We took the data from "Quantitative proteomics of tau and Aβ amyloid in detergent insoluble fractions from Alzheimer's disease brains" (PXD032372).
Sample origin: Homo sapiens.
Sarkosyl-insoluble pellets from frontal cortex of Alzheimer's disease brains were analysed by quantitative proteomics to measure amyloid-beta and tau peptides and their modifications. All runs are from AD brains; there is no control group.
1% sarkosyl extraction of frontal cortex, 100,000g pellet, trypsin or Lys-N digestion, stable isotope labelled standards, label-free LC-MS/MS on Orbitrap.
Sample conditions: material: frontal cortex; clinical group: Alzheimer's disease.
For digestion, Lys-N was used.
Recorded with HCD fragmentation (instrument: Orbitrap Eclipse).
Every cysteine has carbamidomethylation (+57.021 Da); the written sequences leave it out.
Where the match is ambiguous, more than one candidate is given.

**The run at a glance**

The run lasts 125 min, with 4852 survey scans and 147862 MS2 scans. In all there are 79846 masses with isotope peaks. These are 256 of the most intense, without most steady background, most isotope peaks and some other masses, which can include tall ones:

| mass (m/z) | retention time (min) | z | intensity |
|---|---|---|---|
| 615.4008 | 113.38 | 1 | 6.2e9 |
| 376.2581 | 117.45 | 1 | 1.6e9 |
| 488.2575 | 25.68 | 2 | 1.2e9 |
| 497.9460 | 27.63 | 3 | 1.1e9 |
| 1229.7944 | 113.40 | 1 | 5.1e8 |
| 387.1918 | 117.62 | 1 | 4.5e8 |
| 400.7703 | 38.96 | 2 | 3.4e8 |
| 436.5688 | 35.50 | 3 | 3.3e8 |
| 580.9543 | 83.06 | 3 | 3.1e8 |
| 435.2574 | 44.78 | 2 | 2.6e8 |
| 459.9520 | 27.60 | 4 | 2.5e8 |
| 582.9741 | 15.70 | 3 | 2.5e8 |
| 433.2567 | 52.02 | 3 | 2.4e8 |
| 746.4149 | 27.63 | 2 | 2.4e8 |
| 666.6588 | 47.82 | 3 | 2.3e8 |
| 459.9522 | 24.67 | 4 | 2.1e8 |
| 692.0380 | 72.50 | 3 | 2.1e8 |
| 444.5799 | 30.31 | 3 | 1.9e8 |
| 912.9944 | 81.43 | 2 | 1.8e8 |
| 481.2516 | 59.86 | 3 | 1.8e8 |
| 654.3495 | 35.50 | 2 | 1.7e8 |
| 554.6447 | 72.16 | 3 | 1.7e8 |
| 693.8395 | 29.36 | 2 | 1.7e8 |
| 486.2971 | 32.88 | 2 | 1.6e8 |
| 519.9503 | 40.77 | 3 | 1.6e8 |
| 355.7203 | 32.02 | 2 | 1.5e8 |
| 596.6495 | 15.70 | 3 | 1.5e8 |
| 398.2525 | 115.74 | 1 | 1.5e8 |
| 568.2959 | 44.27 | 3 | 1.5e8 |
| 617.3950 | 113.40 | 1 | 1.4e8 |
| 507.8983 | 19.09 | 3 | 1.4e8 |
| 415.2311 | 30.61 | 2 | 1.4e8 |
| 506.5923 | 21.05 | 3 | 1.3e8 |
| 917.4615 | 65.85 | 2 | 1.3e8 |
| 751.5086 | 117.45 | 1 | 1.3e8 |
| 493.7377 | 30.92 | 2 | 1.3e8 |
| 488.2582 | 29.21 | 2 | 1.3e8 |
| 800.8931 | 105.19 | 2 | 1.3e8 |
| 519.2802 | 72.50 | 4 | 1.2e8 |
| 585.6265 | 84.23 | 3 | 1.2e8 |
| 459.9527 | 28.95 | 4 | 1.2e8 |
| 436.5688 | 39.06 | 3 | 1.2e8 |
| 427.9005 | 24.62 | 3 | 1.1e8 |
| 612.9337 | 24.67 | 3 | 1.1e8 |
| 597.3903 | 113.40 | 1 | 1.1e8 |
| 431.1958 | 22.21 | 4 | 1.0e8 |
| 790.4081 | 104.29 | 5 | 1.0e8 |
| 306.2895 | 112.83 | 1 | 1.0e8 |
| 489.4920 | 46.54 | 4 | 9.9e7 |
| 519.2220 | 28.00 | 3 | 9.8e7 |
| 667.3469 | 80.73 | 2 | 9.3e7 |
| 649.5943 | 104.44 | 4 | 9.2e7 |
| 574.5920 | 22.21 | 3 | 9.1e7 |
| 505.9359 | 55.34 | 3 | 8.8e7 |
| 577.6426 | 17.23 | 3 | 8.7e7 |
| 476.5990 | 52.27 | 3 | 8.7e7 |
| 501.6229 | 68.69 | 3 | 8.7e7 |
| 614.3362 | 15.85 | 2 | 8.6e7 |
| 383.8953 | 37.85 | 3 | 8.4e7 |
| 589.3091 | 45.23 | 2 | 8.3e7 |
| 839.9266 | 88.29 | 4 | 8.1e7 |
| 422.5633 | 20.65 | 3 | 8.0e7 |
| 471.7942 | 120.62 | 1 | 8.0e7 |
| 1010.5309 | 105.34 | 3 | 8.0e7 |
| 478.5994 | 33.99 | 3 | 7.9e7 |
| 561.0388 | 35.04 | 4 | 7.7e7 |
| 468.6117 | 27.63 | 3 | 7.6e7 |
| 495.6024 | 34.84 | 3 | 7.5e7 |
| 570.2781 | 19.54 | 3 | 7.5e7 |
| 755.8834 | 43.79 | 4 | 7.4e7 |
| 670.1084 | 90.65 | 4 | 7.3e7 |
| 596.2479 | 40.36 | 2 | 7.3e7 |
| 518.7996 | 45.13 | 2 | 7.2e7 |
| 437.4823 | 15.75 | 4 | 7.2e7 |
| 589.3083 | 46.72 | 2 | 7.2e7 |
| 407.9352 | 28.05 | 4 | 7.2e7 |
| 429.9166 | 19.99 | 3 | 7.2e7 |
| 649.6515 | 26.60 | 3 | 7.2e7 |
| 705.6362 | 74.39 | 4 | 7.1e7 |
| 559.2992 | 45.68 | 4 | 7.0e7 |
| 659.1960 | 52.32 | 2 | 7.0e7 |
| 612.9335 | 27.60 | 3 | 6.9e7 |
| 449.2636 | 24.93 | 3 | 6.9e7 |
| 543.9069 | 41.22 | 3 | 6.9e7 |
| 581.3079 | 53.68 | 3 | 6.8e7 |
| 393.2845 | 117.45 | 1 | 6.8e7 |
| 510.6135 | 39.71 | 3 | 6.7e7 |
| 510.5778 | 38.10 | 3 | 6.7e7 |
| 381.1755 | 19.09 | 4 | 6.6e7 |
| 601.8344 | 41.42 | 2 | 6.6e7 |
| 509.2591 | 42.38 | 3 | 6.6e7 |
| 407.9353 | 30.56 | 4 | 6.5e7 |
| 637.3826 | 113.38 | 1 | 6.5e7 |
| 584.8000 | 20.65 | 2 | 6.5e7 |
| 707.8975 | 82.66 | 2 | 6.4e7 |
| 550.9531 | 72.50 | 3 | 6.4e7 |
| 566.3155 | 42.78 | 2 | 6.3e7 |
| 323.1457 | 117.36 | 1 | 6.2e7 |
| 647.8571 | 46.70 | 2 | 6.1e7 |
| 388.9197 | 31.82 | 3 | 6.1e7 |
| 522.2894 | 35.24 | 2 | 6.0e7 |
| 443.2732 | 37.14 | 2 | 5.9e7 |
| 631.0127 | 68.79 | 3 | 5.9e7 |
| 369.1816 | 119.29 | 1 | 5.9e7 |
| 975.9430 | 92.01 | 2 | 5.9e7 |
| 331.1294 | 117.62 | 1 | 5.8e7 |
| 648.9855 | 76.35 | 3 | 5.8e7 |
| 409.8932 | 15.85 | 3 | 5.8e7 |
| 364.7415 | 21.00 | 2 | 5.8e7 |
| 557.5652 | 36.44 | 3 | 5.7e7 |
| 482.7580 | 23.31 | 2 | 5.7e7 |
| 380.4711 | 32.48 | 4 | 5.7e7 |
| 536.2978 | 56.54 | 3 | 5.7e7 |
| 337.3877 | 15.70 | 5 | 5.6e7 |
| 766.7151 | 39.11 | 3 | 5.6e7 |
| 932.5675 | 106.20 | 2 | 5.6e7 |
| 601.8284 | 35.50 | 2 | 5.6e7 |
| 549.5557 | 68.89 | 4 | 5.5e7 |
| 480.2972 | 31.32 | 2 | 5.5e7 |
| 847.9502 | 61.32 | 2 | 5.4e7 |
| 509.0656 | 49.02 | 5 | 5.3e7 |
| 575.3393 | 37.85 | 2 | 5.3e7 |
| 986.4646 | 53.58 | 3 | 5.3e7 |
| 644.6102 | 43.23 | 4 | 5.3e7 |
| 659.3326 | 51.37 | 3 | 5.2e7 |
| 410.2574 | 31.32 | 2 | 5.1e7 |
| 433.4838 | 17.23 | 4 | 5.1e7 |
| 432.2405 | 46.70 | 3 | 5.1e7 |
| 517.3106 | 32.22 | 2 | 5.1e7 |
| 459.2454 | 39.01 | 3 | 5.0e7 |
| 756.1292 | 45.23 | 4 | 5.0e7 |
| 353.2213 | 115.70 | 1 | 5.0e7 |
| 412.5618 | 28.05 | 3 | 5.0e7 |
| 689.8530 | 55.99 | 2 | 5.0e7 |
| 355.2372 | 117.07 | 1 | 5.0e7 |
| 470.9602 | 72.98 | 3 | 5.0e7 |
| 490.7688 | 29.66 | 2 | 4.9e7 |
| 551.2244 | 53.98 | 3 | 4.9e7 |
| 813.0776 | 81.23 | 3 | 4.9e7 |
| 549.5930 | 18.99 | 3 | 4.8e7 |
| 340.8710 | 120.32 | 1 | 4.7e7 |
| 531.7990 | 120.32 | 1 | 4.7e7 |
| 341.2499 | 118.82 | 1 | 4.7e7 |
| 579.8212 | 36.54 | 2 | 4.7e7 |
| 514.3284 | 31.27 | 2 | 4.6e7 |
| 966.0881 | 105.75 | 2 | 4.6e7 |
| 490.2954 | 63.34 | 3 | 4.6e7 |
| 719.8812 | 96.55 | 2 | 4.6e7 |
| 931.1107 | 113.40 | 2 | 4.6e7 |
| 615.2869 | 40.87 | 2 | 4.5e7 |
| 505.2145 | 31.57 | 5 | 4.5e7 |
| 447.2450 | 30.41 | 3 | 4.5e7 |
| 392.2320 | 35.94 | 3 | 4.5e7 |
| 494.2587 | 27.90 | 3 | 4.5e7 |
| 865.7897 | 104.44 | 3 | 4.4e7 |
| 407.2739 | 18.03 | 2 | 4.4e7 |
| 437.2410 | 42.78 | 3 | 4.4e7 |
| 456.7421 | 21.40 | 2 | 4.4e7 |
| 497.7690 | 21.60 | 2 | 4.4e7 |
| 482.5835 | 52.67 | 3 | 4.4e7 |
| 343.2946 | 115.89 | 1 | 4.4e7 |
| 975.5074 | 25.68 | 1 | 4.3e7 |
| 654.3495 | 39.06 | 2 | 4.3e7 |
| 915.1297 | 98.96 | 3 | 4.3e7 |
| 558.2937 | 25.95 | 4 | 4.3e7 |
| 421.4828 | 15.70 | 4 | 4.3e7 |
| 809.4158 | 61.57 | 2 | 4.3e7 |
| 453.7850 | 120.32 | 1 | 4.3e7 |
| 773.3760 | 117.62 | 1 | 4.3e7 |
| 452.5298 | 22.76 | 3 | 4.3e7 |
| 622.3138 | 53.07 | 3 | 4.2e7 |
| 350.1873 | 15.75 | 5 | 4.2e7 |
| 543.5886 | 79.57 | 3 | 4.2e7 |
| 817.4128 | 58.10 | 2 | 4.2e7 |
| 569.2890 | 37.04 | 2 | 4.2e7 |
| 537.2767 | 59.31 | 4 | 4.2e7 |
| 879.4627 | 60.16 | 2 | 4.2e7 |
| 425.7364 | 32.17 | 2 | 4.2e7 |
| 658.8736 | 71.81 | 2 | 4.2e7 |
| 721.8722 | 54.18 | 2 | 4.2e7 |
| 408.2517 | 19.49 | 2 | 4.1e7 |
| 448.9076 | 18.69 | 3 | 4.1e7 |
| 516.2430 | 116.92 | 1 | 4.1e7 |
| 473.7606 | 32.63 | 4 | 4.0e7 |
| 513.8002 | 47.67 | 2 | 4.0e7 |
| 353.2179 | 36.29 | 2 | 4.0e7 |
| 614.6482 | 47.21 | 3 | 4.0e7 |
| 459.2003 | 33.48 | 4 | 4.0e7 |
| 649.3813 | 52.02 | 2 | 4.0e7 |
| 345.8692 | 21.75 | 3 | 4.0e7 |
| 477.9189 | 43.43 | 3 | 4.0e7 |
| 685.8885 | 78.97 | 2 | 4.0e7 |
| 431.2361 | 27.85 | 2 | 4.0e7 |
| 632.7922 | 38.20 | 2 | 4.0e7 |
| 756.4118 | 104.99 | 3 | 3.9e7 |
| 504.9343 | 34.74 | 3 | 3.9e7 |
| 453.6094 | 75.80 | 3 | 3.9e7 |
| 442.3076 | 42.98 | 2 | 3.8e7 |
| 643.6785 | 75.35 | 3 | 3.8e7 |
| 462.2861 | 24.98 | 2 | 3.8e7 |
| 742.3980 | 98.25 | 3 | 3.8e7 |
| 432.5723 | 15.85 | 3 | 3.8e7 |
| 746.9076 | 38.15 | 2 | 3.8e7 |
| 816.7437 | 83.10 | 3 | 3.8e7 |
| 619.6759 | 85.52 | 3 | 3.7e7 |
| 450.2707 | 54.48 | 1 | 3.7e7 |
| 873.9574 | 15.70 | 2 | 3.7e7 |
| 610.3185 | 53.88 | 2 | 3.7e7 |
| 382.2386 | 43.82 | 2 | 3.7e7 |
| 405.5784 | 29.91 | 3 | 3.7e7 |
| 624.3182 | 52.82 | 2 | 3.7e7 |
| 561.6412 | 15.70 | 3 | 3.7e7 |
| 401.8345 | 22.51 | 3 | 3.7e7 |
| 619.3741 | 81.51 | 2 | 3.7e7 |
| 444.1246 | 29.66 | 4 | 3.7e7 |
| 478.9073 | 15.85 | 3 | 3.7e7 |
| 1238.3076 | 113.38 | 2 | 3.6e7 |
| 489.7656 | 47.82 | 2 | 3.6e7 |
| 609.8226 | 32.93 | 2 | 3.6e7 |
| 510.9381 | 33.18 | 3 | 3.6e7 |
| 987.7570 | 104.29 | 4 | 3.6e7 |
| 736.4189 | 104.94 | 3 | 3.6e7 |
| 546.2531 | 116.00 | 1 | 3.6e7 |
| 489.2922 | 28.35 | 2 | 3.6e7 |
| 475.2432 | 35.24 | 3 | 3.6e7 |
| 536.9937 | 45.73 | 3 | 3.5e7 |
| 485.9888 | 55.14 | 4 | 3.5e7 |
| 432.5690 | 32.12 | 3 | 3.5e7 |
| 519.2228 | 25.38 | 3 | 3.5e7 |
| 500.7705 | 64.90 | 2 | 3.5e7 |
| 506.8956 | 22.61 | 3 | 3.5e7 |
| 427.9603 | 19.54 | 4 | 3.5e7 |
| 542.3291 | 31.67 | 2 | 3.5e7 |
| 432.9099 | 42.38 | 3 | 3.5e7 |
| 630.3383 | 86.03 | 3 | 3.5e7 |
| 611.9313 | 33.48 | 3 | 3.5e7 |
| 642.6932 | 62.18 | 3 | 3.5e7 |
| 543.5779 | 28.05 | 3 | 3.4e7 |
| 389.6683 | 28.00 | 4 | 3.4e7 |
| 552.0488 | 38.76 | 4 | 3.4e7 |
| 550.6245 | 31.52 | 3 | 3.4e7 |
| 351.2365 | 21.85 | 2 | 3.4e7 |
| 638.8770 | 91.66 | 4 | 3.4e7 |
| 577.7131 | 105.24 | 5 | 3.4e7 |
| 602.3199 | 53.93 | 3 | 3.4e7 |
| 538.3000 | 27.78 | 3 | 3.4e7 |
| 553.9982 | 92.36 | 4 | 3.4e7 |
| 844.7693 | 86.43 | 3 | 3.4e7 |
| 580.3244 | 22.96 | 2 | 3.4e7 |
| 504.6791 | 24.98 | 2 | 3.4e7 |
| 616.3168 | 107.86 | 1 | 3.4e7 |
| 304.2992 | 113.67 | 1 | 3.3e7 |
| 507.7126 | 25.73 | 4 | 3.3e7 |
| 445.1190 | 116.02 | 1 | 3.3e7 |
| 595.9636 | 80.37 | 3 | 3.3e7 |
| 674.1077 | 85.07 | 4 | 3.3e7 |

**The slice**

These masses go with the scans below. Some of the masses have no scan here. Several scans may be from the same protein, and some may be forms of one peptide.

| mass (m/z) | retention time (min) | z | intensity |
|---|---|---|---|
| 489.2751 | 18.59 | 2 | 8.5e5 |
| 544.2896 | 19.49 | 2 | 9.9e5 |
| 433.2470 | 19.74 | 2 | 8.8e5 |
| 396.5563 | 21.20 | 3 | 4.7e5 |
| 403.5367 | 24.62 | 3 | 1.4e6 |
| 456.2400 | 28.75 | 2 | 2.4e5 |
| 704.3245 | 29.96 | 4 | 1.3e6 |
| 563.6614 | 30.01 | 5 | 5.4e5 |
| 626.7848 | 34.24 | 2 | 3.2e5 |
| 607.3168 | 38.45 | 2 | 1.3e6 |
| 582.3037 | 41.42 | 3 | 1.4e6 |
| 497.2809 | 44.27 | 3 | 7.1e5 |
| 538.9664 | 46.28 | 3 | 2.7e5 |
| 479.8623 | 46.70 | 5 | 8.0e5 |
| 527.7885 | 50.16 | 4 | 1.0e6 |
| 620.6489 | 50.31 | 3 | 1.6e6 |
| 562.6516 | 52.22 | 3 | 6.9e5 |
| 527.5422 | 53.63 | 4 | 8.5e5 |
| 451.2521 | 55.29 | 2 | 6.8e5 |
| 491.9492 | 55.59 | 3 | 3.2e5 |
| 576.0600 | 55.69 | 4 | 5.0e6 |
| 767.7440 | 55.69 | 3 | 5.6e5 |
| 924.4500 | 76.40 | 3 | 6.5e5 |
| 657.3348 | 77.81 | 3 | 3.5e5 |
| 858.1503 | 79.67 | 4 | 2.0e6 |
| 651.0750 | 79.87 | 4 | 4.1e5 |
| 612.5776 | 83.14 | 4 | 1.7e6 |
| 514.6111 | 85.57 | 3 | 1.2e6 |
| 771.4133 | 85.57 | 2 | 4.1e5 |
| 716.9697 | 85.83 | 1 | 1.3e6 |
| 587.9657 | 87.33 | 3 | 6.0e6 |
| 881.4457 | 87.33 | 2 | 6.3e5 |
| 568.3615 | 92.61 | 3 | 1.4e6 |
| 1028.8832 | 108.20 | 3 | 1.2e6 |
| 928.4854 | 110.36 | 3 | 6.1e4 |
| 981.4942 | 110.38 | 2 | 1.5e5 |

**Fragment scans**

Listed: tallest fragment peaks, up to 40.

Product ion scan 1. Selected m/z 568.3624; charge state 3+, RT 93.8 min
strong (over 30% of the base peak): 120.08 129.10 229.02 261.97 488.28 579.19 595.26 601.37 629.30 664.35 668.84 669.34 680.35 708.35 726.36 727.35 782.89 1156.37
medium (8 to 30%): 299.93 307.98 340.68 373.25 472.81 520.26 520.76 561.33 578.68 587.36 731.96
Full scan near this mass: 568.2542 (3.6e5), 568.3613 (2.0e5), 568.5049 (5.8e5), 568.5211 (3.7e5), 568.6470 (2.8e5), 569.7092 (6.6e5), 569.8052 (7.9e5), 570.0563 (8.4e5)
Annotated peaks: nothing assigned
Match: no confident match

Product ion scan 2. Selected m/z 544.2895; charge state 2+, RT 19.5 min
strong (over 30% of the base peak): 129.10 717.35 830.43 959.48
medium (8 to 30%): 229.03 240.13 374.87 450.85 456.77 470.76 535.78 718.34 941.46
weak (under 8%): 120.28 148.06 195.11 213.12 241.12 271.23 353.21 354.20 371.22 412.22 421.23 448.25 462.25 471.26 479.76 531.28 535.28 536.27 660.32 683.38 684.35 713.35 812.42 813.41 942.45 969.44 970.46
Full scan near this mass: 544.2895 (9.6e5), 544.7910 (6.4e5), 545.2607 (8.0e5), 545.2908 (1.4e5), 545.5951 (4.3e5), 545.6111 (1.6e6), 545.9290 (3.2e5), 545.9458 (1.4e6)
Annotated peaks: 148.06 y1; 531.28 y4; 660.32 y5; 717.35 y6; 830.43 y7; 959.48 y8; 371.22 b3; 421.23 b7²⁺; 470.76 b8²⁺; 812.42 y7-H2O; 813.41 y7-NH3; 941.46 y8-H2O; 942.45 y8-NH3; 240.13 b2-H2O; 241.12 b2-NH3; 353.21 b3-H2O; 354.20 b3-NH3; 412.22 b7-H2O²⁺; 462.25 b8-NH3²⁺; 535.28 parent-H2O²⁺; 535.78 parent-NH3²⁺
Match: KELGERQVE - 99%
From: Reticulon-3 (RTN3, O95197)

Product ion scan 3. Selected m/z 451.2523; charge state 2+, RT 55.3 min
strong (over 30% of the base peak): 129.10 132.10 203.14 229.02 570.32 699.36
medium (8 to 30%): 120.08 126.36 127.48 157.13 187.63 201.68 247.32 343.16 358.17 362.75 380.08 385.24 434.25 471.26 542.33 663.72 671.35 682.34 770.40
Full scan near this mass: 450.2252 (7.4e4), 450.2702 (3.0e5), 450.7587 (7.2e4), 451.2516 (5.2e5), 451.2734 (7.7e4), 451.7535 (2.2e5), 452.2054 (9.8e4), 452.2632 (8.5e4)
Annotated peaks: 132.10 y1; 203.14 y2; 358.17 b3; 471.26 b4; 570.32 b5; 699.36 b6; 770.40 b7; 682.34 b6-NH3; 542.33 a5; 343.16 int(NDL)
Match: KNDLVEAL - 99%
From: F-actin-capping protein subunit beta (CAPZB, P47756)

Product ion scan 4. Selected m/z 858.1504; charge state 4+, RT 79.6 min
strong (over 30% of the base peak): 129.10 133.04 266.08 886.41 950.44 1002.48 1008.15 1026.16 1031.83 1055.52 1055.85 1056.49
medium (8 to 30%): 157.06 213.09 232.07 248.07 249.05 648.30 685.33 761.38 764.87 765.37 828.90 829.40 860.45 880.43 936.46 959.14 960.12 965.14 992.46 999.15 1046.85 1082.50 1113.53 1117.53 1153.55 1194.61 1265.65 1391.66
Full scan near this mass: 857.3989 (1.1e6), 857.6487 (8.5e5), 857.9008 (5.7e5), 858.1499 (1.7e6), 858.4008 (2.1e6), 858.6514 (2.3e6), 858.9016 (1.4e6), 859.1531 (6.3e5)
Annotated peaks: 266.08 y2; 648.30 b5; 761.38 b6; 860.45 b7; 1391.66 b12; 764.87 b13²⁺; 828.90 b14²⁺; 886.41 b15²⁺; 950.44 b16²⁺; 1056.49 b18²⁺; 965.14 b26³⁺; 1008.15 b27³⁺; 1031.83 b28³⁺; 1055.52 b29³⁺; 248.07 y2-H2O; 213.09 int(PD); 232.07 int(AC); 133.04 immonium C(cam); 765.37 b13²⁺ M+1; 829.40 b14²⁺ M+1; 1055.85 b29³⁺ M+1
Match: KNFEELVSDSELHQDQPDILGRSPASEAACS - 90%
From: Reticulon-3 (RTN3, O95197)

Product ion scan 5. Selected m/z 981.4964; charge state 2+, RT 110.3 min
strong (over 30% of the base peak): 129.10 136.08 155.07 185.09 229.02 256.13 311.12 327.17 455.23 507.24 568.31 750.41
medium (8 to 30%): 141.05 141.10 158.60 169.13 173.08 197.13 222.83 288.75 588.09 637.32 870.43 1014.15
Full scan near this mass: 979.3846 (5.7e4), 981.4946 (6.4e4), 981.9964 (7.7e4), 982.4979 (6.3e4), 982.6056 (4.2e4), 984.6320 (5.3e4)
Annotated peaks: 311.12 y2; 507.24 y4; 185.09 b2; 256.13 b3; 327.17 b4; 455.23 b5; 568.31 b6; 637.32 b7-H2O; 750.41 b8-H2O; 169.13 int(PV-CO); 197.13 int(PV); 136.08 immonium Y
Match: (+42.01)-AAAAQLSLTQLSSGNPVYE - 90%
From: Epidermal growth factor receptor substrate 15 (EPS15, P42566)

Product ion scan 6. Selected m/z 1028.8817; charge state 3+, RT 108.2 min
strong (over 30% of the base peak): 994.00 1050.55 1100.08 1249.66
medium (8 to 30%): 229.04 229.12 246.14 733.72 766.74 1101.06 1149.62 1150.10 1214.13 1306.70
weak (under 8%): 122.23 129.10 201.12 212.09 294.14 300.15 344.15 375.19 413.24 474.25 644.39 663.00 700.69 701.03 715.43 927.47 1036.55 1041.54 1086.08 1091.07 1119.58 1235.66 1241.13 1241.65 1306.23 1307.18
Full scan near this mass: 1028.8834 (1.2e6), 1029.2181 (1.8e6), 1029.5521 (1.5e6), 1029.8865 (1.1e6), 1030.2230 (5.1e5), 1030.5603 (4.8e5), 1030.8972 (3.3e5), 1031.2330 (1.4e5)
Annotated peaks: 246.14 y2; 375.19 y3; 474.25 y4; 644.39 b6; 715.43 b7; 1119.58 b11; 994.00 b20²⁺; 1050.55 b21²⁺; 1100.08 b22²⁺; 1149.62 b23²⁺; 1214.13 b24²⁺; 1249.66 b25²⁺; 229.12 y2-NH3; 413.24 b4-NH3; 927.47 b19-H2O²⁺; 1041.54 b21-H2O²⁺; 1091.07 b22-H2O²⁺; 1241.13 b25-NH3²⁺; 201.12 int(LS); 300.15 int(VEA)
Match: KTLSTIATSTDAASVVHSTDLVVEAIVENL - 90%
From: Hydroxyacyl-coenzyme A dehydrogenase, mitochondrial (HADH, Q16836)

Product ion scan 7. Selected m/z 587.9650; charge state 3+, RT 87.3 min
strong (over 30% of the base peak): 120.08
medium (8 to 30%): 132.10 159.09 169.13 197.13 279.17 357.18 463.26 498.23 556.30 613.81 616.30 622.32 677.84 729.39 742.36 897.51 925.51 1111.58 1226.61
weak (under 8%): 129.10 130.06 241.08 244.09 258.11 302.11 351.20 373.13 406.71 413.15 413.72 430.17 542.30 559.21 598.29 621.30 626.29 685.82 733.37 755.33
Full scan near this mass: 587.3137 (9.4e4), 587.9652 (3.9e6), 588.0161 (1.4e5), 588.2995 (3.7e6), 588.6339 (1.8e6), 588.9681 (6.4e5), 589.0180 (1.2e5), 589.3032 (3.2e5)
Annotated peaks: 132.10 y1; 279.17 y2; 616.30 b5; 729.39 b6; 413.72 b7²⁺; 925.51 b8; 463.26 b8²⁺; 1111.58 b9; 556.30 b9²⁺; 1226.61 b10; 613.81 b10²⁺; 677.84 b11²⁺; 742.36 b12²⁺; 598.29 b5-H2O; 897.51 a8; 169.13 int(PV-CO); 197.13 int(PV); 244.09 int(DQ); 258.11 int(QE); 302.11 int(WD); 373.13 int(DQE); 430.17 int(WDQ); 498.23 int(PVWD); 559.21 int(WDQE); 626.29 int(PVWDQ); 755.33 int(PVWDQE); 120.08 immonium F; 159.09 immonium W
Match: KRTDDIPVWDQEFL - 99%
From: S-phase kinase-associated protein 1 (SKP1, P63208)

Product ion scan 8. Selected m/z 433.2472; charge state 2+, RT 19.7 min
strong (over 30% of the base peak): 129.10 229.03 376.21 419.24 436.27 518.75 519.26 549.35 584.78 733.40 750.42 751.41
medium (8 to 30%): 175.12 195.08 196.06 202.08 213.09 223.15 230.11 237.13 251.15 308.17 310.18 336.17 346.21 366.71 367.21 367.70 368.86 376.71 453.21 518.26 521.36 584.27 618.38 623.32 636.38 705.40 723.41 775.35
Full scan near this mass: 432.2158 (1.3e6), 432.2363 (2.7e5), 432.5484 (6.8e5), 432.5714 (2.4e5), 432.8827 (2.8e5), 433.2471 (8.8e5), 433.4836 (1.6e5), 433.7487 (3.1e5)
Annotated peaks: 230.11 y2; 436.27 b4; 549.35 b5; 636.38 b6; 750.42 b7; 213.09 y2-NH3; 419.24 b4-NH3; 618.38 b6-H2O; 310.18 b6-NH3²⁺; 733.40 b7-NH3; 366.71 b7-H2O²⁺; 367.21 b7-NH3²⁺; 521.36 a5; 308.17 int(AVH)
Match: KAVHISNP - 98%
From: Phenylalanine--tRNA ligase beta subunit (FARSB, Q9NSD9)

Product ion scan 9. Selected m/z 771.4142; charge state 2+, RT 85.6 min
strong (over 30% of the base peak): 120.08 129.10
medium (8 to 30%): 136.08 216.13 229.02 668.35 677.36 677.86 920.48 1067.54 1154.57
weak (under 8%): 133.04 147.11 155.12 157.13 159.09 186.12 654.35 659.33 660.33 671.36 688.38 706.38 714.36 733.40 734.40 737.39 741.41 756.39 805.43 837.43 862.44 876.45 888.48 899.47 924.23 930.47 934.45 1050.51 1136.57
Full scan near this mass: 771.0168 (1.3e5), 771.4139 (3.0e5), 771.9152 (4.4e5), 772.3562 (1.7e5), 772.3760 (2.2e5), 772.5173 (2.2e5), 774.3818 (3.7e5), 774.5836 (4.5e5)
Annotated peaks: 737.39 y7; 706.38 b6; 805.43 b7; 920.48 b8; 1067.54 b9; 1154.57 b10; 677.36 b12²⁺; 688.38 b6-H2O; 1050.51 b9-NH3; 1136.57 b10-H2O; 668.35 b12-H2O²⁺; 120.08 immonium F; 677.86 b12²⁺ M+1
Match: KTFESLVDFSKALG - 90%
From: Hydroxyacyl-coenzyme A dehydrogenase, mitochondrial (HADH, Q16836)

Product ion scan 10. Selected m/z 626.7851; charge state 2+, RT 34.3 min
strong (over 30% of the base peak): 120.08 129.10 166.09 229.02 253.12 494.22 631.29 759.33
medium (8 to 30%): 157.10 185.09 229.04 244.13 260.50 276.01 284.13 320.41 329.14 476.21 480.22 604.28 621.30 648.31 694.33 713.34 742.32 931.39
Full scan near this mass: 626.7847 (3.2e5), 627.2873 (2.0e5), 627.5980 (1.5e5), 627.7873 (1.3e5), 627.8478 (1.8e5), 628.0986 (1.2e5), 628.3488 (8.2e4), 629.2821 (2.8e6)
Annotated peaks: 166.09 y1; 253.12 y2; 494.22 y5; 631.29 b5; 759.33 b6; 476.21 y5-H2O; 604.28 y6-H2O; 742.32 b6-NH3; 157.10 int(PS-CO); 185.09 int(PS); 329.14 int(PSGS); 120.08 immonium F
Match: KCENVQPSGSF - 90%
From: Serine dehydratase-like (SDSL, Q96GA7)

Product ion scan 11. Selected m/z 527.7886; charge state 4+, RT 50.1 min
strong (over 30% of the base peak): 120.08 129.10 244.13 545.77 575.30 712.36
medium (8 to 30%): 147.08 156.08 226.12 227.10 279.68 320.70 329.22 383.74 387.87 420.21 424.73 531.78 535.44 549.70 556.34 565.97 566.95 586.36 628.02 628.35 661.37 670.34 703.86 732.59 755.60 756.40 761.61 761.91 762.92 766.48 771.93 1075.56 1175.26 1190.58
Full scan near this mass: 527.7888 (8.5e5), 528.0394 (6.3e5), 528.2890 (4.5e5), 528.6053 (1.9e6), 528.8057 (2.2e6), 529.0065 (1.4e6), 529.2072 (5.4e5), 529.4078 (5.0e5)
Annotated peaks: 420.21 y4; 712.36 y13²⁺; 761.91 y14²⁺; 586.36 b5; 703.86 y13-NH3²⁺; 762.92 b14-NH3²⁺; 120.08 immonium F
Match: KTKDIVN(+0.98)GLRSVQTFADKS - 50%
From: F-actin-capping protein subunit beta (CAPZB, P47756), if the peptide is right

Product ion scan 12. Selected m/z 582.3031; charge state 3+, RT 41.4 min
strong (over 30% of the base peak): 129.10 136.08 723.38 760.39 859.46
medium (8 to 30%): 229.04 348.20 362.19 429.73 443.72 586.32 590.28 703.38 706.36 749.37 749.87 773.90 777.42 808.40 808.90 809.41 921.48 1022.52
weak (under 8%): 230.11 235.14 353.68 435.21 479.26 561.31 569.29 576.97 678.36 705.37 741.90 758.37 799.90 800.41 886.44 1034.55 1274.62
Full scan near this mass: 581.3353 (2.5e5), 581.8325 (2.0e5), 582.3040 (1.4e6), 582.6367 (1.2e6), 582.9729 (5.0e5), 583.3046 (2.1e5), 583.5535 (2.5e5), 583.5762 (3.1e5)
Annotated peaks: 590.28 y5; 703.38 y6; 760.39 y7; 859.46 y8; 1022.52 y9; 1274.62 y11; 758.37 y13²⁺; 808.90 y14²⁺; 586.32 b5; 723.38 b6; 362.19 b6²⁺; 886.44 b7; 443.72 b7²⁺; 230.11 y2-H2O; 749.37 y13-H2O²⁺; 749.87 y13-NH3²⁺; 799.90 y14-H2O²⁺; 569.29 b5-NH3; 705.37 b6-H2O; 706.36 b6-NH3; 353.68 b6-NH3²⁺; 435.21 b7-NH3²⁺; 136.08 immonium Y; 800.41 y14-H2O²⁺ M+1; 809.41 y14²⁺ M+1
Match: KTQIDHYVGIARDQT - 99%
From: Reticulon-3 (RTN3, O95197)

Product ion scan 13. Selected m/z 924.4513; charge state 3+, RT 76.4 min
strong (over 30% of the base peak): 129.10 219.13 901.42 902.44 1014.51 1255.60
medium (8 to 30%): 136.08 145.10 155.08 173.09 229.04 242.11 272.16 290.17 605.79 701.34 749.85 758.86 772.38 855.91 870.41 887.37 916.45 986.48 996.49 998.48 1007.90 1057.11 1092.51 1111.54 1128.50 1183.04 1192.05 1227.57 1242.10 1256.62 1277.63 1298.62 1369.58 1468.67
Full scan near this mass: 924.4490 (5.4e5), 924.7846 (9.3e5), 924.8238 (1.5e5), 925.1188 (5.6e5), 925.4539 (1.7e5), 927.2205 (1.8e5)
Annotated peaks: 219.13 y2; 290.17 y3; 758.86 y15²⁺; 701.34 b6; 772.38 b7; 901.42 b8; 1014.51 b9; 1255.60 b12; 1192.05 b23²⁺; 272.16 y3-H2O; 749.85 y15-H2O²⁺; 870.41 y18-H2O²⁺; 996.49 b9-H2O; 1183.04 b23-H2O²⁺; 145.10 int(AT-CO); 155.08 int(PG); 173.09 int(AT); 242.11 int(PGS)
Match: KQDDTLAELPGSPPEKCDSLGSGVATV - 90%
From: Reticulon-3 (RTN3, O95197)

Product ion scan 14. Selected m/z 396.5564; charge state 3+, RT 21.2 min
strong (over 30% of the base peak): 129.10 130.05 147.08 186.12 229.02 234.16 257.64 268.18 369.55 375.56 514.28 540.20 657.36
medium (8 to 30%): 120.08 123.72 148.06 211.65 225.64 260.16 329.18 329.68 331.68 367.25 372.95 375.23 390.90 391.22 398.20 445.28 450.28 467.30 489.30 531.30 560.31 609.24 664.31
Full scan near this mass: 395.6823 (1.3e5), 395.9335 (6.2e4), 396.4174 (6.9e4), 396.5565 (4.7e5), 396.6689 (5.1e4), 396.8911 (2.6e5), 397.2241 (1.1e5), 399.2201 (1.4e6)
Annotated peaks: 147.08 y1; 260.16 y2; 445.28 y4; 560.31 y5; 657.36 y6; 329.18 y6²⁺; 130.05 y1-NH3; 268.18 b2-NH3; 367.25 b3-NH3; 514.28 b4-NH3; 257.64 b4-NH3²⁺; 375.23 parent-CH4SO³⁺; 398.20 int(PDGK); 375.56 parent-CH4SO³⁺ M+1
Match: KRVM(+15.99)PDGKIQ - 99%
From: Phenylalanine--tRNA ligase beta subunit (FARSB, Q9NSD9)

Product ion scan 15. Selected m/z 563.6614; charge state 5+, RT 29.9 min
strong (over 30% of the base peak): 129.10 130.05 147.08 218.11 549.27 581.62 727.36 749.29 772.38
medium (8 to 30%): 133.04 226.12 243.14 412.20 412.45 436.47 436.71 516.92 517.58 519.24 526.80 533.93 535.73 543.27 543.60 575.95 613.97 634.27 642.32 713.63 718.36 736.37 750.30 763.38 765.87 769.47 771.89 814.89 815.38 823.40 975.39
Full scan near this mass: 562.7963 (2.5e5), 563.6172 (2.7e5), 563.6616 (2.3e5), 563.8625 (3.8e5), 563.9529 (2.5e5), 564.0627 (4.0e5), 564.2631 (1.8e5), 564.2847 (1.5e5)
Annotated peaks: 519.24 y4; 634.27 y5; 749.29 y6; 975.39 y8; 516.92 b12³⁺; 823.40 b13²⁺; 549.27 b13³⁺; 581.62 b14³⁺; 613.97 b15³⁺; 130.05 y1-H2O; 765.87 b12-H2O²⁺; 814.89 b13-NH3²⁺; 133.04 immonium C(cam)
Match: KVIQWCTHHKDDPPPPEDDENKE - 90%
From: S-phase kinase-associated protein 1 (SKP1, P63208)

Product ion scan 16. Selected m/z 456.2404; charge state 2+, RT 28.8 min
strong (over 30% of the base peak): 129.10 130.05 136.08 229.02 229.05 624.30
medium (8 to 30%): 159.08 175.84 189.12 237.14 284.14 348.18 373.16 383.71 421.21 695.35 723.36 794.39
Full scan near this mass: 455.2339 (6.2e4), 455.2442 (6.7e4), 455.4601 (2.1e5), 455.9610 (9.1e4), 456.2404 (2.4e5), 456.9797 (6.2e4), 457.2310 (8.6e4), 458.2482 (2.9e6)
Annotated peaks: 189.12 y2; 624.30 b5; 723.36 b6; 794.39 b7
Match: KWHGDVAV - 80%
From: Serine/threonine-protein kinase B-raf (BRAF, P15056) (or a close relative), if the peptide is right

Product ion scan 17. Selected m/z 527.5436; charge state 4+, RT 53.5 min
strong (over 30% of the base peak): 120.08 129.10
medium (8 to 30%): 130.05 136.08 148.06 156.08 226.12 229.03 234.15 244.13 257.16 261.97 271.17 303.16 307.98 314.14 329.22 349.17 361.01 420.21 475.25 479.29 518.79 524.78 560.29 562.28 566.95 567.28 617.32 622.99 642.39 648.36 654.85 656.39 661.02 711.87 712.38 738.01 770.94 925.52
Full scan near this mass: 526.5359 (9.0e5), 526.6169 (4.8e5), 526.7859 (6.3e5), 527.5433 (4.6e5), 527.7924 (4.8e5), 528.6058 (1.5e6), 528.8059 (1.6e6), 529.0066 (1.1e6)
Annotated peaks: 234.15 y2; 349.17 y3; 420.21 y4; 567.28 y5; 654.85 y12²⁺; 711.87 y13²⁺; 656.39 b12²⁺; 770.94 b14²⁺; 617.32 y11-H2O²⁺; 120.08 immonium F; 712.38 y13²⁺ M+1
Match: KTKDIVNGLRSVQTFADKS - 90%
From: F-actin-capping protein subunit beta (CAPZB, P47756)

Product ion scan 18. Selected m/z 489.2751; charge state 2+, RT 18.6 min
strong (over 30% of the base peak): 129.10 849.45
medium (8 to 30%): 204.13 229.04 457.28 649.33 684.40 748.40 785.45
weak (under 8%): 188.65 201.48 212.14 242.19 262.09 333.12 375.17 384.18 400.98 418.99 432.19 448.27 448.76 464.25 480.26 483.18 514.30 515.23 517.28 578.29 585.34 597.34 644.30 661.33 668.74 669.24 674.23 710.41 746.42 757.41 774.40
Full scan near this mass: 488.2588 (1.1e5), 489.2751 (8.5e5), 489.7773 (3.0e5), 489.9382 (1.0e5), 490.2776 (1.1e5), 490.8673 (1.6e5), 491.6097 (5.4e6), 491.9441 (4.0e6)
Annotated peaks: 204.13 y2; 464.25 y4; 578.29 y5; 649.33 y6; 748.40 y7; 849.45 y8; 514.30 b5; 661.33 b6; 774.40 b7; 585.34 y6-CH4SO; 684.40 y7-CH4SO; 785.45 y8-CH4SO; 212.14 b2-H2O; 597.34 b6-CH4SO; 644.30 b6-NH3; 746.42 a7; 457.28 parent-CH4SO²⁺; 480.26 parent-H2O²⁺; 333.12 int(ANM(+15.99)); 375.17 int(NM(+15.99)I); 432.19 int(VANM(+15.99))
Match: KTVANM(+15.99)IKG - 99%
From: S-phase kinase-associated protein 1 (SKP1, P63208)

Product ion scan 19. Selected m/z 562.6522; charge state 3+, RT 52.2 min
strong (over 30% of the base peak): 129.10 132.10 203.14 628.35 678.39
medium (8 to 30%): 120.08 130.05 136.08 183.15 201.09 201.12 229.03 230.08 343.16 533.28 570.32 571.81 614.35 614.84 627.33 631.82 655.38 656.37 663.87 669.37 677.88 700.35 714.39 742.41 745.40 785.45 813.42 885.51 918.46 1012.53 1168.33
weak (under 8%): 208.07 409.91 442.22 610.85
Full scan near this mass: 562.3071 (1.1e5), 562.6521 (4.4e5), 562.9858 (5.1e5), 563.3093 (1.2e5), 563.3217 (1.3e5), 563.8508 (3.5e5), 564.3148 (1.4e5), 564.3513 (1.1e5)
Annotated peaks: 132.10 y1; 203.14 y2; 785.45 b7; 571.81 b10²⁺; 628.35 b11²⁺; 677.88 b12²⁺; 742.41 b13²⁺; 669.37 b12-NH3²⁺; 343.16 int(NDL); 678.39 b12²⁺ M+1
Match: KSKQEALKNDLVEAL - 90%
From: F-actin-capping protein subunit beta (CAPZB, P47756)

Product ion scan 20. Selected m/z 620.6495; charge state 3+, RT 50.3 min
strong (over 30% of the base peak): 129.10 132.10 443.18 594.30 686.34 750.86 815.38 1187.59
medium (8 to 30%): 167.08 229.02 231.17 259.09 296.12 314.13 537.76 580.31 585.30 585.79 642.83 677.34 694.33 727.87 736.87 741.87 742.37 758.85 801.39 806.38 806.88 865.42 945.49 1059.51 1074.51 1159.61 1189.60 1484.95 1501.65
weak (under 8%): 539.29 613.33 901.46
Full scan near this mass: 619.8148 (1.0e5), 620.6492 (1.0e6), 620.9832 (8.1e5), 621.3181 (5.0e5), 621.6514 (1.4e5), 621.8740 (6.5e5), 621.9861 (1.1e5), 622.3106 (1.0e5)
Annotated peaks: 132.10 y1; 231.17 y2; 1074.51 b10; 537.76 b10²⁺; 1187.59 b11; 594.30 b11²⁺; 642.83 b12²⁺; 686.34 b13²⁺; 750.86 b14²⁺; 815.38 b15²⁺; 585.30 b6-H2O; 585.79 b11-NH3²⁺; 677.34 b13-H2O²⁺; 741.87 b14-H2O²⁺; 806.38 b15-H2O²⁺; 259.09 int(EE); 296.12 int(PSE-H2O); 314.13 int(PSE); 443.18 int(PSEE); 742.37 b14-H2O²⁺ M+1
Match: KSTSAQRDAELPSEEVL - 99%
From: Reticulon-3 (RTN3, O95197)

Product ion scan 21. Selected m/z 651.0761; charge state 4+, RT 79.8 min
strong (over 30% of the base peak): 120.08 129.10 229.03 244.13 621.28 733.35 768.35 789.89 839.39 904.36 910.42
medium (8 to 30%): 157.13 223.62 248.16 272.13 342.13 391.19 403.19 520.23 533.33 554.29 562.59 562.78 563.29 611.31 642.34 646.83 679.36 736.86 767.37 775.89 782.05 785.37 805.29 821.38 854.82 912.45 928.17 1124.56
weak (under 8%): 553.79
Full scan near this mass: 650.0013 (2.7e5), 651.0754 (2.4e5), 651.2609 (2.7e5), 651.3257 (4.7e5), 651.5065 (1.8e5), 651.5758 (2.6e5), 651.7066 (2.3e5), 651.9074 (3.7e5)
Annotated peaks: 391.19 y3; 520.23 y4; 621.28 y5; 768.35 y6; 839.39 y7; 910.42 y8; 1124.56 b10; 562.78 b10²⁺; 611.31 b11²⁺; 733.35 b13²⁺; 789.89 b14²⁺; 821.38 y7-H2O; 553.79 b10-H2O²⁺; 342.13 int(PED); 120.08 immonium F; 554.29 b10-H2O²⁺ M+1; 563.29 b10²⁺ M+1
Match: KNVKHIDDSSPEDLIAAFTETRD - 90%
From: Reticulon-3 (RTN3, O95197)

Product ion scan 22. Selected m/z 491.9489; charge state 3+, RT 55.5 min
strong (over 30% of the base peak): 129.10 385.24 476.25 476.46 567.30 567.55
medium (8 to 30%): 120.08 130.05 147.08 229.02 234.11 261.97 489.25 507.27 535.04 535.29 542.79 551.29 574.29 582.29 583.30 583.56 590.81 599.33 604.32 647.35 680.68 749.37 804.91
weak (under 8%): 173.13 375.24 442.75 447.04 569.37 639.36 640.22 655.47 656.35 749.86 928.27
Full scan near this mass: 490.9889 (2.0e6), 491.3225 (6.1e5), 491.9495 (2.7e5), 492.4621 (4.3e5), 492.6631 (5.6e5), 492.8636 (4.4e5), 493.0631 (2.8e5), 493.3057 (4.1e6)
Annotated peaks: 147.08 y1; 234.11 y2; 567.30 y10²⁺; 569.37 b5; 130.05 y1-NH3
Match: KLVEVIKTPMTSQ - 90%
From: Hydroxyacyl-coenzyme A dehydrogenase, mitochondrial (HADH, Q16836)

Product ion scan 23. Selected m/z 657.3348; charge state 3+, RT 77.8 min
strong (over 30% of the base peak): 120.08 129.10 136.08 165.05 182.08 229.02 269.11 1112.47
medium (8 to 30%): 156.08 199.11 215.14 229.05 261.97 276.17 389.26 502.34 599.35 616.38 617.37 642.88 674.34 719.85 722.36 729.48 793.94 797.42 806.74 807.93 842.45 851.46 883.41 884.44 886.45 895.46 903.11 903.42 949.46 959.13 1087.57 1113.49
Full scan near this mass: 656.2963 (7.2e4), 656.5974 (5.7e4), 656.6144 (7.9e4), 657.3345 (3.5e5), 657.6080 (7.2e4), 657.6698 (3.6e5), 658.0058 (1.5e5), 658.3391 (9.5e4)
Annotated peaks: 182.08 y1; 269.11 y2; 883.41 y7; 1112.47 y10; 276.17 b2; 389.26 b3; 502.34 b4; 616.38 b5; 729.48 b6; 1087.57 b10; 807.93 b14²⁺; 599.35 b5-NH3; 842.45 b15-H2O²⁺; 886.45 b16-NH3²⁺; 120.08 immonium F; 136.08 immonium Y
Match: KFLINLEGGDIREESSY - 99%
From: Isoleucine--tRNA ligase, mitochondrial (IARS2, Q9NSE4)

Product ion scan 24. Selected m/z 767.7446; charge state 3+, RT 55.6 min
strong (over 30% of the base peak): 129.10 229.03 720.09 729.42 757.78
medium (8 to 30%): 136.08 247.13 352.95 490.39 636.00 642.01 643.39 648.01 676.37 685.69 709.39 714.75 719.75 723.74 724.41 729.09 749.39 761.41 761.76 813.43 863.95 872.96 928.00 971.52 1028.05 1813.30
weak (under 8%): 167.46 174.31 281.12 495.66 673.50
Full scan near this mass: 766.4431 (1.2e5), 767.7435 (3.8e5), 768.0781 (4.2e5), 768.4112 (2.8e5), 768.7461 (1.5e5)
Annotated peaks: 247.13 y2; 749.39 b13²⁺; 813.43 b14²⁺; 863.95 b15²⁺; 928.00 b16²⁺; 971.52 b17²⁺; 1028.05 b18²⁺; 136.08 immonium Y
Match: KTQIDHYVGIARDQTKSIVE - 90%
From: Reticulon-3 (RTN3, O95197)

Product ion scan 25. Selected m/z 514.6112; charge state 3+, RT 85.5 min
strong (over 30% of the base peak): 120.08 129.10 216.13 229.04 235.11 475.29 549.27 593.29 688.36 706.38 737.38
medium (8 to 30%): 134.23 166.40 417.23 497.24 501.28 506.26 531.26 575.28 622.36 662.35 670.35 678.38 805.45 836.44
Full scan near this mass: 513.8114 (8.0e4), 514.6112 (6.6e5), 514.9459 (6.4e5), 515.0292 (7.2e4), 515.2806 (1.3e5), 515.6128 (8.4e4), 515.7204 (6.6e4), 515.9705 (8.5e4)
Annotated peaks: 475.29 y5; 622.36 y6; 737.38 y7; 506.26 b4; 593.29 b5; 706.38 b6; 805.45 b7; 575.28 b5-H2O; 688.36 b6-H2O; 678.38 a6; 216.13 int(SK); 235.11 int(FS); 120.08 immonium F
Match: KTFESLVDFSKALG - 90%
From: Hydroxyacyl-coenzyme A dehydrogenase, mitochondrial (HADH, Q16836)

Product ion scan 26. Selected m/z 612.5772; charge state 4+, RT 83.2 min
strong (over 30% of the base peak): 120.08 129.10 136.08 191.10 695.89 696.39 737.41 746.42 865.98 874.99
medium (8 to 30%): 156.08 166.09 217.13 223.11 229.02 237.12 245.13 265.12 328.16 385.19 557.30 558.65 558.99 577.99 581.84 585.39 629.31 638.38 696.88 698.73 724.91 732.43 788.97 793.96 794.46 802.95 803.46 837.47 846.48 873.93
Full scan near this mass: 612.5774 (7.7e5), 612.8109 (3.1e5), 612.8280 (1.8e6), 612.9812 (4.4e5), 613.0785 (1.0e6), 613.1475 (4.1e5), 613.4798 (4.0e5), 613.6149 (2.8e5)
Annotated peaks: 191.10 y2; 581.84 b11²⁺; 638.38 b12²⁺; 695.89 b13²⁺; 746.42 b14²⁺; 802.95 b15²⁺; 846.48 b16²⁺; 874.99 b17²⁺; 737.41 b14-H2O²⁺; 794.46 b15-NH3²⁺; 837.47 b16-H2O²⁺; 865.98 b17-H2O²⁺; 217.13 int(PF-CO); 237.12 int(TY-CO); 245.13 int(PF); 265.12 int(TY); 120.08 immonium F; 136.08 immonium Y; 696.39 b13²⁺ M+1
Match: KRALVAIGTHDLDTLSGPFTYTA - 90%
From: Phenylalanine--tRNA ligase beta subunit (FARSB, Q9NSD9)

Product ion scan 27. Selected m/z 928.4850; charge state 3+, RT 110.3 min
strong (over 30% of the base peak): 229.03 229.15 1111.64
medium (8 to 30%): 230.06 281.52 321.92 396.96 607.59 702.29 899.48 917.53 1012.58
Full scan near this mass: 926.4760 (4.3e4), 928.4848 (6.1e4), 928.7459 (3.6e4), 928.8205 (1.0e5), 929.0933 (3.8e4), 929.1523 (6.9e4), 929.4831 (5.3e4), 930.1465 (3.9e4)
Annotated peaks: 229.15 y2; 899.48 b8; 1012.58 b9; 1111.64 b10
Match: KNLSDLIDLVPSLCEDLLSSVDQPL - 60%
From: F-actin-capping protein subunit beta (CAPZB, P47756), if the peptide is right

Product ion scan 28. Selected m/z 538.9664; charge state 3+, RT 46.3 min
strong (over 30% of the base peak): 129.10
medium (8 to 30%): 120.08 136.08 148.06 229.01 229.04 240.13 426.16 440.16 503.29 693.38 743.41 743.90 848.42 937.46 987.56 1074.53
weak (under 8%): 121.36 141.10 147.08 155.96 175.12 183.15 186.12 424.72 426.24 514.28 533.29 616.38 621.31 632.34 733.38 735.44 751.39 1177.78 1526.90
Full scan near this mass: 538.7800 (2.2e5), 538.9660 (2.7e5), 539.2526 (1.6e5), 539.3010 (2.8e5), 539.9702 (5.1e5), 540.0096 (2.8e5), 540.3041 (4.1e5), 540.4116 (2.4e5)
Annotated peaks: 148.06 y1; 632.34 y6; 733.38 y7; 937.46 y9; 1074.53 y10; 693.38 y13²⁺; 743.90 y14²⁺; 735.44 b7; 533.29 parent-NH3³⁺; 120.08 immonium F
Match: KTVIVHGFTLGEKGE - 99%
From: Isoleucine--tRNA ligase, mitochondrial (IARS2, Q9NSE4)

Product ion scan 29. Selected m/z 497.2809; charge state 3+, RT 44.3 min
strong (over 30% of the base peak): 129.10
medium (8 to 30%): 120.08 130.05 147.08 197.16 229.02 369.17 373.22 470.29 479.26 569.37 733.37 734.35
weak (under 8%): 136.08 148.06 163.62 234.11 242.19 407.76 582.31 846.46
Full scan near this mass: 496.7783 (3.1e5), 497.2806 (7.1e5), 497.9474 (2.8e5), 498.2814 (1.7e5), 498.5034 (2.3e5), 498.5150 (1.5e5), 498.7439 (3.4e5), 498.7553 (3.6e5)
Compared with scan 22, this peptide measures about 16.00 Da heavier. Shared peaks include scan 22's b5, y1 and y2.
Annotated peaks: 147.08 y1; 234.11 y2; 242.19 b2; 470.29 b4; 569.37 b5; 130.05 y1-NH3
Match: KLVEVIKTPM(+15.99)TSQ - 90%
From: Hydroxyacyl-coenzyme A dehydrogenase, mitochondrial (HADH, Q16836)

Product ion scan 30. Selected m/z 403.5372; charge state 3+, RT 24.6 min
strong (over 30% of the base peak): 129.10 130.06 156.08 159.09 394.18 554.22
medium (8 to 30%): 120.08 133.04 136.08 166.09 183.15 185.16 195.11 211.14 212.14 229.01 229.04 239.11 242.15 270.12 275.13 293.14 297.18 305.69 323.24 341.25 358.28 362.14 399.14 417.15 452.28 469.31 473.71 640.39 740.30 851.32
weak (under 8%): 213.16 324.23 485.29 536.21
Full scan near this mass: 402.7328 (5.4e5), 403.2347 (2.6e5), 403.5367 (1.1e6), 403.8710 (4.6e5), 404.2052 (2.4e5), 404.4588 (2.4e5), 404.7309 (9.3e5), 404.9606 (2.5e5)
Annotated peaks: 156.08 y1; 293.14 y2; 394.18 y3; 554.22 y4; 740.30 y5; 341.25 b3; 469.31 b4; 275.13 y2-H2O; 536.21 y4-H2O; 851.32 y6-NH3; 211.14 b2-NH3; 323.24 b3-H2O; 324.23 b3-NH3; 452.28 b4-NH3; 185.16 int(VI-CO); 213.16 int(VI); 239.11 int(TH); 242.15 int(IQ); 399.14 int(CTH); 133.04 immonium C(cam); 159.09 immonium W
Match: KVIQWCTHH - 99%
From: S-phase kinase-associated protein 1 (SKP1, P63208)

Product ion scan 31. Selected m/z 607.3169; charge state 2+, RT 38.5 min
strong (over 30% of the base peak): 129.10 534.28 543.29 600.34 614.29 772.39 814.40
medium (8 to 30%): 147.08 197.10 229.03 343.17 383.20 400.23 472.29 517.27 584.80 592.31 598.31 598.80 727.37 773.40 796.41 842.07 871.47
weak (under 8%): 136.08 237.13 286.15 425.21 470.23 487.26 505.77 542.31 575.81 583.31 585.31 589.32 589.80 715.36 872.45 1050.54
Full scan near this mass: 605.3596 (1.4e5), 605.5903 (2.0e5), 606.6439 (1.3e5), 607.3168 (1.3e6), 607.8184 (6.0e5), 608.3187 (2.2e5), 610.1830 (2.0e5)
Annotated peaks: 147.08 y1; 400.23 y3; 487.26 y4; 600.34 y5; 772.39 y7; 871.47 y8; 343.17 b3; 614.29 b6; 727.37 b7; 814.40 b8; 534.28 b10²⁺; 286.15 y2-NH3; 383.20 y3-NH3; 470.23 y4-NH3; 583.31 y5-NH3; 505.77 y9-NH3²⁺; 425.21 b4-NH3; 598.31 parent-H2O²⁺; 598.80 parent-NH3²⁺
Match: (+42.01)-SGRVGDLSPRQ - 99%
From: SEC14-like protein 2 (SEC14L2, O76054)

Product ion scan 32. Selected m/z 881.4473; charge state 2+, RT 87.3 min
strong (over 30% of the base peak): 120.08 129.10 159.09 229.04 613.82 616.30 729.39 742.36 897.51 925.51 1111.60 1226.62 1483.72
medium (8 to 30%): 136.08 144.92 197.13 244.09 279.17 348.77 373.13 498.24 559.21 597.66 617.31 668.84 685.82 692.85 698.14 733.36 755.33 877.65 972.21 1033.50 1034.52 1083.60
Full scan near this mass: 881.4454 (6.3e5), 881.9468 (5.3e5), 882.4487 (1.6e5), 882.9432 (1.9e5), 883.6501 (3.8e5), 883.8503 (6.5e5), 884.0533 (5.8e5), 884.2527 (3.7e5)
The same neutral mass as scan 7, at another charge and at about the same time. The peaks in common include scan 7's b5, b6, b8, b9, b10, b10²⁺, b12²⁺ and y2.
Annotated peaks: 279.17 y2; 1033.50 y8; 616.30 b5; 729.39 b6; 925.51 b8; 1111.60 b9; 1226.62 b10; 613.82 b10²⁺; 1483.72 b12; 742.36 b12²⁺; 668.84 b11-H2O²⁺; 733.36 b12-H2O²⁺; 1083.60 a9; 197.13 int(PV); 244.09 int(DQ); 373.13 int(DQE); 498.24 int(PVWD); 120.08 immonium F; 159.09 immonium W
Match: KRTDDIPVWDQEFL - 90%
From: S-phase kinase-associated protein 1 (SKP1, P63208)

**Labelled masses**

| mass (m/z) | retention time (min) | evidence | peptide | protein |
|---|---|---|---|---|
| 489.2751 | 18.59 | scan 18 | KTVANM(+15.99)IKG | SKP1 |
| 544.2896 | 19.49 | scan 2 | KELGERQVE | RTN3 |
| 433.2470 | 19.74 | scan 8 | KAVHISNP | FARSB |
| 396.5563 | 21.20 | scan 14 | KRVM(+15.99)PDGKIQ | FARSB |
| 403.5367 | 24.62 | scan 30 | KVIQWCTHH | SKP1 |
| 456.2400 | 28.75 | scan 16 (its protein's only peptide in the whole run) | KWHGDVAV (uncertain) | BRAF (or a close relative), if the peptide is right (rests on one peptide) |
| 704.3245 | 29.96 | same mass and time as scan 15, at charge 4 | KVIQWCTHHKDDPPPPEDDENKE | SKP1 |
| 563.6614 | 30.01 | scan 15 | KVIQWCTHHKDDPPPPEDDENKE | SKP1 |
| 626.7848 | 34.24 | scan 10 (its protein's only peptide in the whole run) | KCENVQPSGSF | SDSL (rests on one peptide) |
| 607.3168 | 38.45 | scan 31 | (+42.01)-SGRVGDLSPRQ | SEC14L2 |
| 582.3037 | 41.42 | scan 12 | KTQIDHYVGIARDQT | RTN3 |
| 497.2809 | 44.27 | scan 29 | KLVEVIKTPM(+15.99)TSQ | HADH |
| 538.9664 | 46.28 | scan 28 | KTVIVHGFTLGEKGE | IARS2 |
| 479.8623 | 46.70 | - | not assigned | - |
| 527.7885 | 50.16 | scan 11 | KTKDIVN(+0.98)GLRSVQTFADKS (only a guess) | CAPZB, if the peptide is right |
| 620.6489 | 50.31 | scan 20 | KSTSAQRDAELPSEEVL | RTN3 |
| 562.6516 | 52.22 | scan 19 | KSKQEALKNDLVEAL | CAPZB |
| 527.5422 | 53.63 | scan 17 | KTKDIVNGLRSVQTFADKS | CAPZB |
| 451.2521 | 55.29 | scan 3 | KNDLVEAL | CAPZB |
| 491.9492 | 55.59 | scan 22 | KLVEVIKTPMTSQ | HADH |
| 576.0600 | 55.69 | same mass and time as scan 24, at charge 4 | KTQIDHYVGIARDQTKSIVE | RTN3 |
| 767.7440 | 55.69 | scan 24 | KTQIDHYVGIARDQTKSIVE | RTN3 |
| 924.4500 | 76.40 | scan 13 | KQDDTLAELPGSPPEKCDSLGSGVATV | RTN3 |
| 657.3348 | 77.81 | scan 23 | KFLINLEGGDIREESSY | IARS2 |
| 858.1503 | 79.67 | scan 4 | KNFEELVSDSELHQDQPDILGRSPASEAACS | RTN3 |
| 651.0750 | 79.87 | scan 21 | KNVKHIDDSSPEDLIAAFTETRD | RTN3 |
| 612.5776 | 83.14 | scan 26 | KRALVAIGTHDLDTLSGPFTYTA | FARSB |
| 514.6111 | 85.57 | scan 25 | KTFESLVDFSKALG | HADH |
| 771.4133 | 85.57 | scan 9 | KTFESLVDFSKALG | HADH |
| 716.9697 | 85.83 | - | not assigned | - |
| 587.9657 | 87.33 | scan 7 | KRTDDIPVWDQEFL | SKP1 |
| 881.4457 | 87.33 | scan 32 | KRTDDIPVWDQEFL | SKP1 |
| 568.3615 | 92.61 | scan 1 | not assigned | - |
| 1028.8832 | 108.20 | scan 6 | KTLSTIATSTDAASVVHSTDLVVEAIVENL | HADH |
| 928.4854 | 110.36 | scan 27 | KNLSDLIDLVPSLCEDLLSSVDQPL (uncertain) | CAPZB, if the peptide is right |
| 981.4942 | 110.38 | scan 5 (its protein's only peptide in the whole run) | (+42.01)-AAAAQLSLTQLSSGNPVYE | EPS15 (rests on one peptide) |

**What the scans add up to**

- Scans 2, 4, 12, 13, 20, 21 and 24: 7 peptides of Reticulon-3 (RTN3, O95197). These scans cover residues 442-468, 553-583, 641-663, 749-774 and 998-1017 of its 1032 residues.
- Scans 3, 17 and 19: 3 peptides of F-actin-capping protein subunit beta (CAPZB, P47756). These scans cover residues 235-266 of its 272 residues. Scans 11 and 27 may belong here too.
- Scans 6, 9, 22, 25 and 29: 3 peptides of Hydroxyacyl-coenzyme A dehydrogenase, mitochondrial (HADH, Q16836). These scans cover residues 95-124 and 179-205 of its 314 residues.
- Scans 7, 15, 18, 30 and 32: 4 peptides of S-phase kinase-associated protein 1 (SKP1, P63208). These scans cover residues 57-93 and 121-129 of its 163 residues.
- Scans 8, 14 and 26: 3 peptides of Phenylalanine--tRNA ligase beta subunit (FARSB, Q9NSD9). These scans cover residues 97-106, 153-175 and 435-442 of its 589 residues.
- Scans 23 and 28: 2 peptides of Isoleucine--tRNA ligase, mitochondrial (IARS2, Q9NSE4). These scans cover residues 649-663 and 959-975 of its 1012 residues.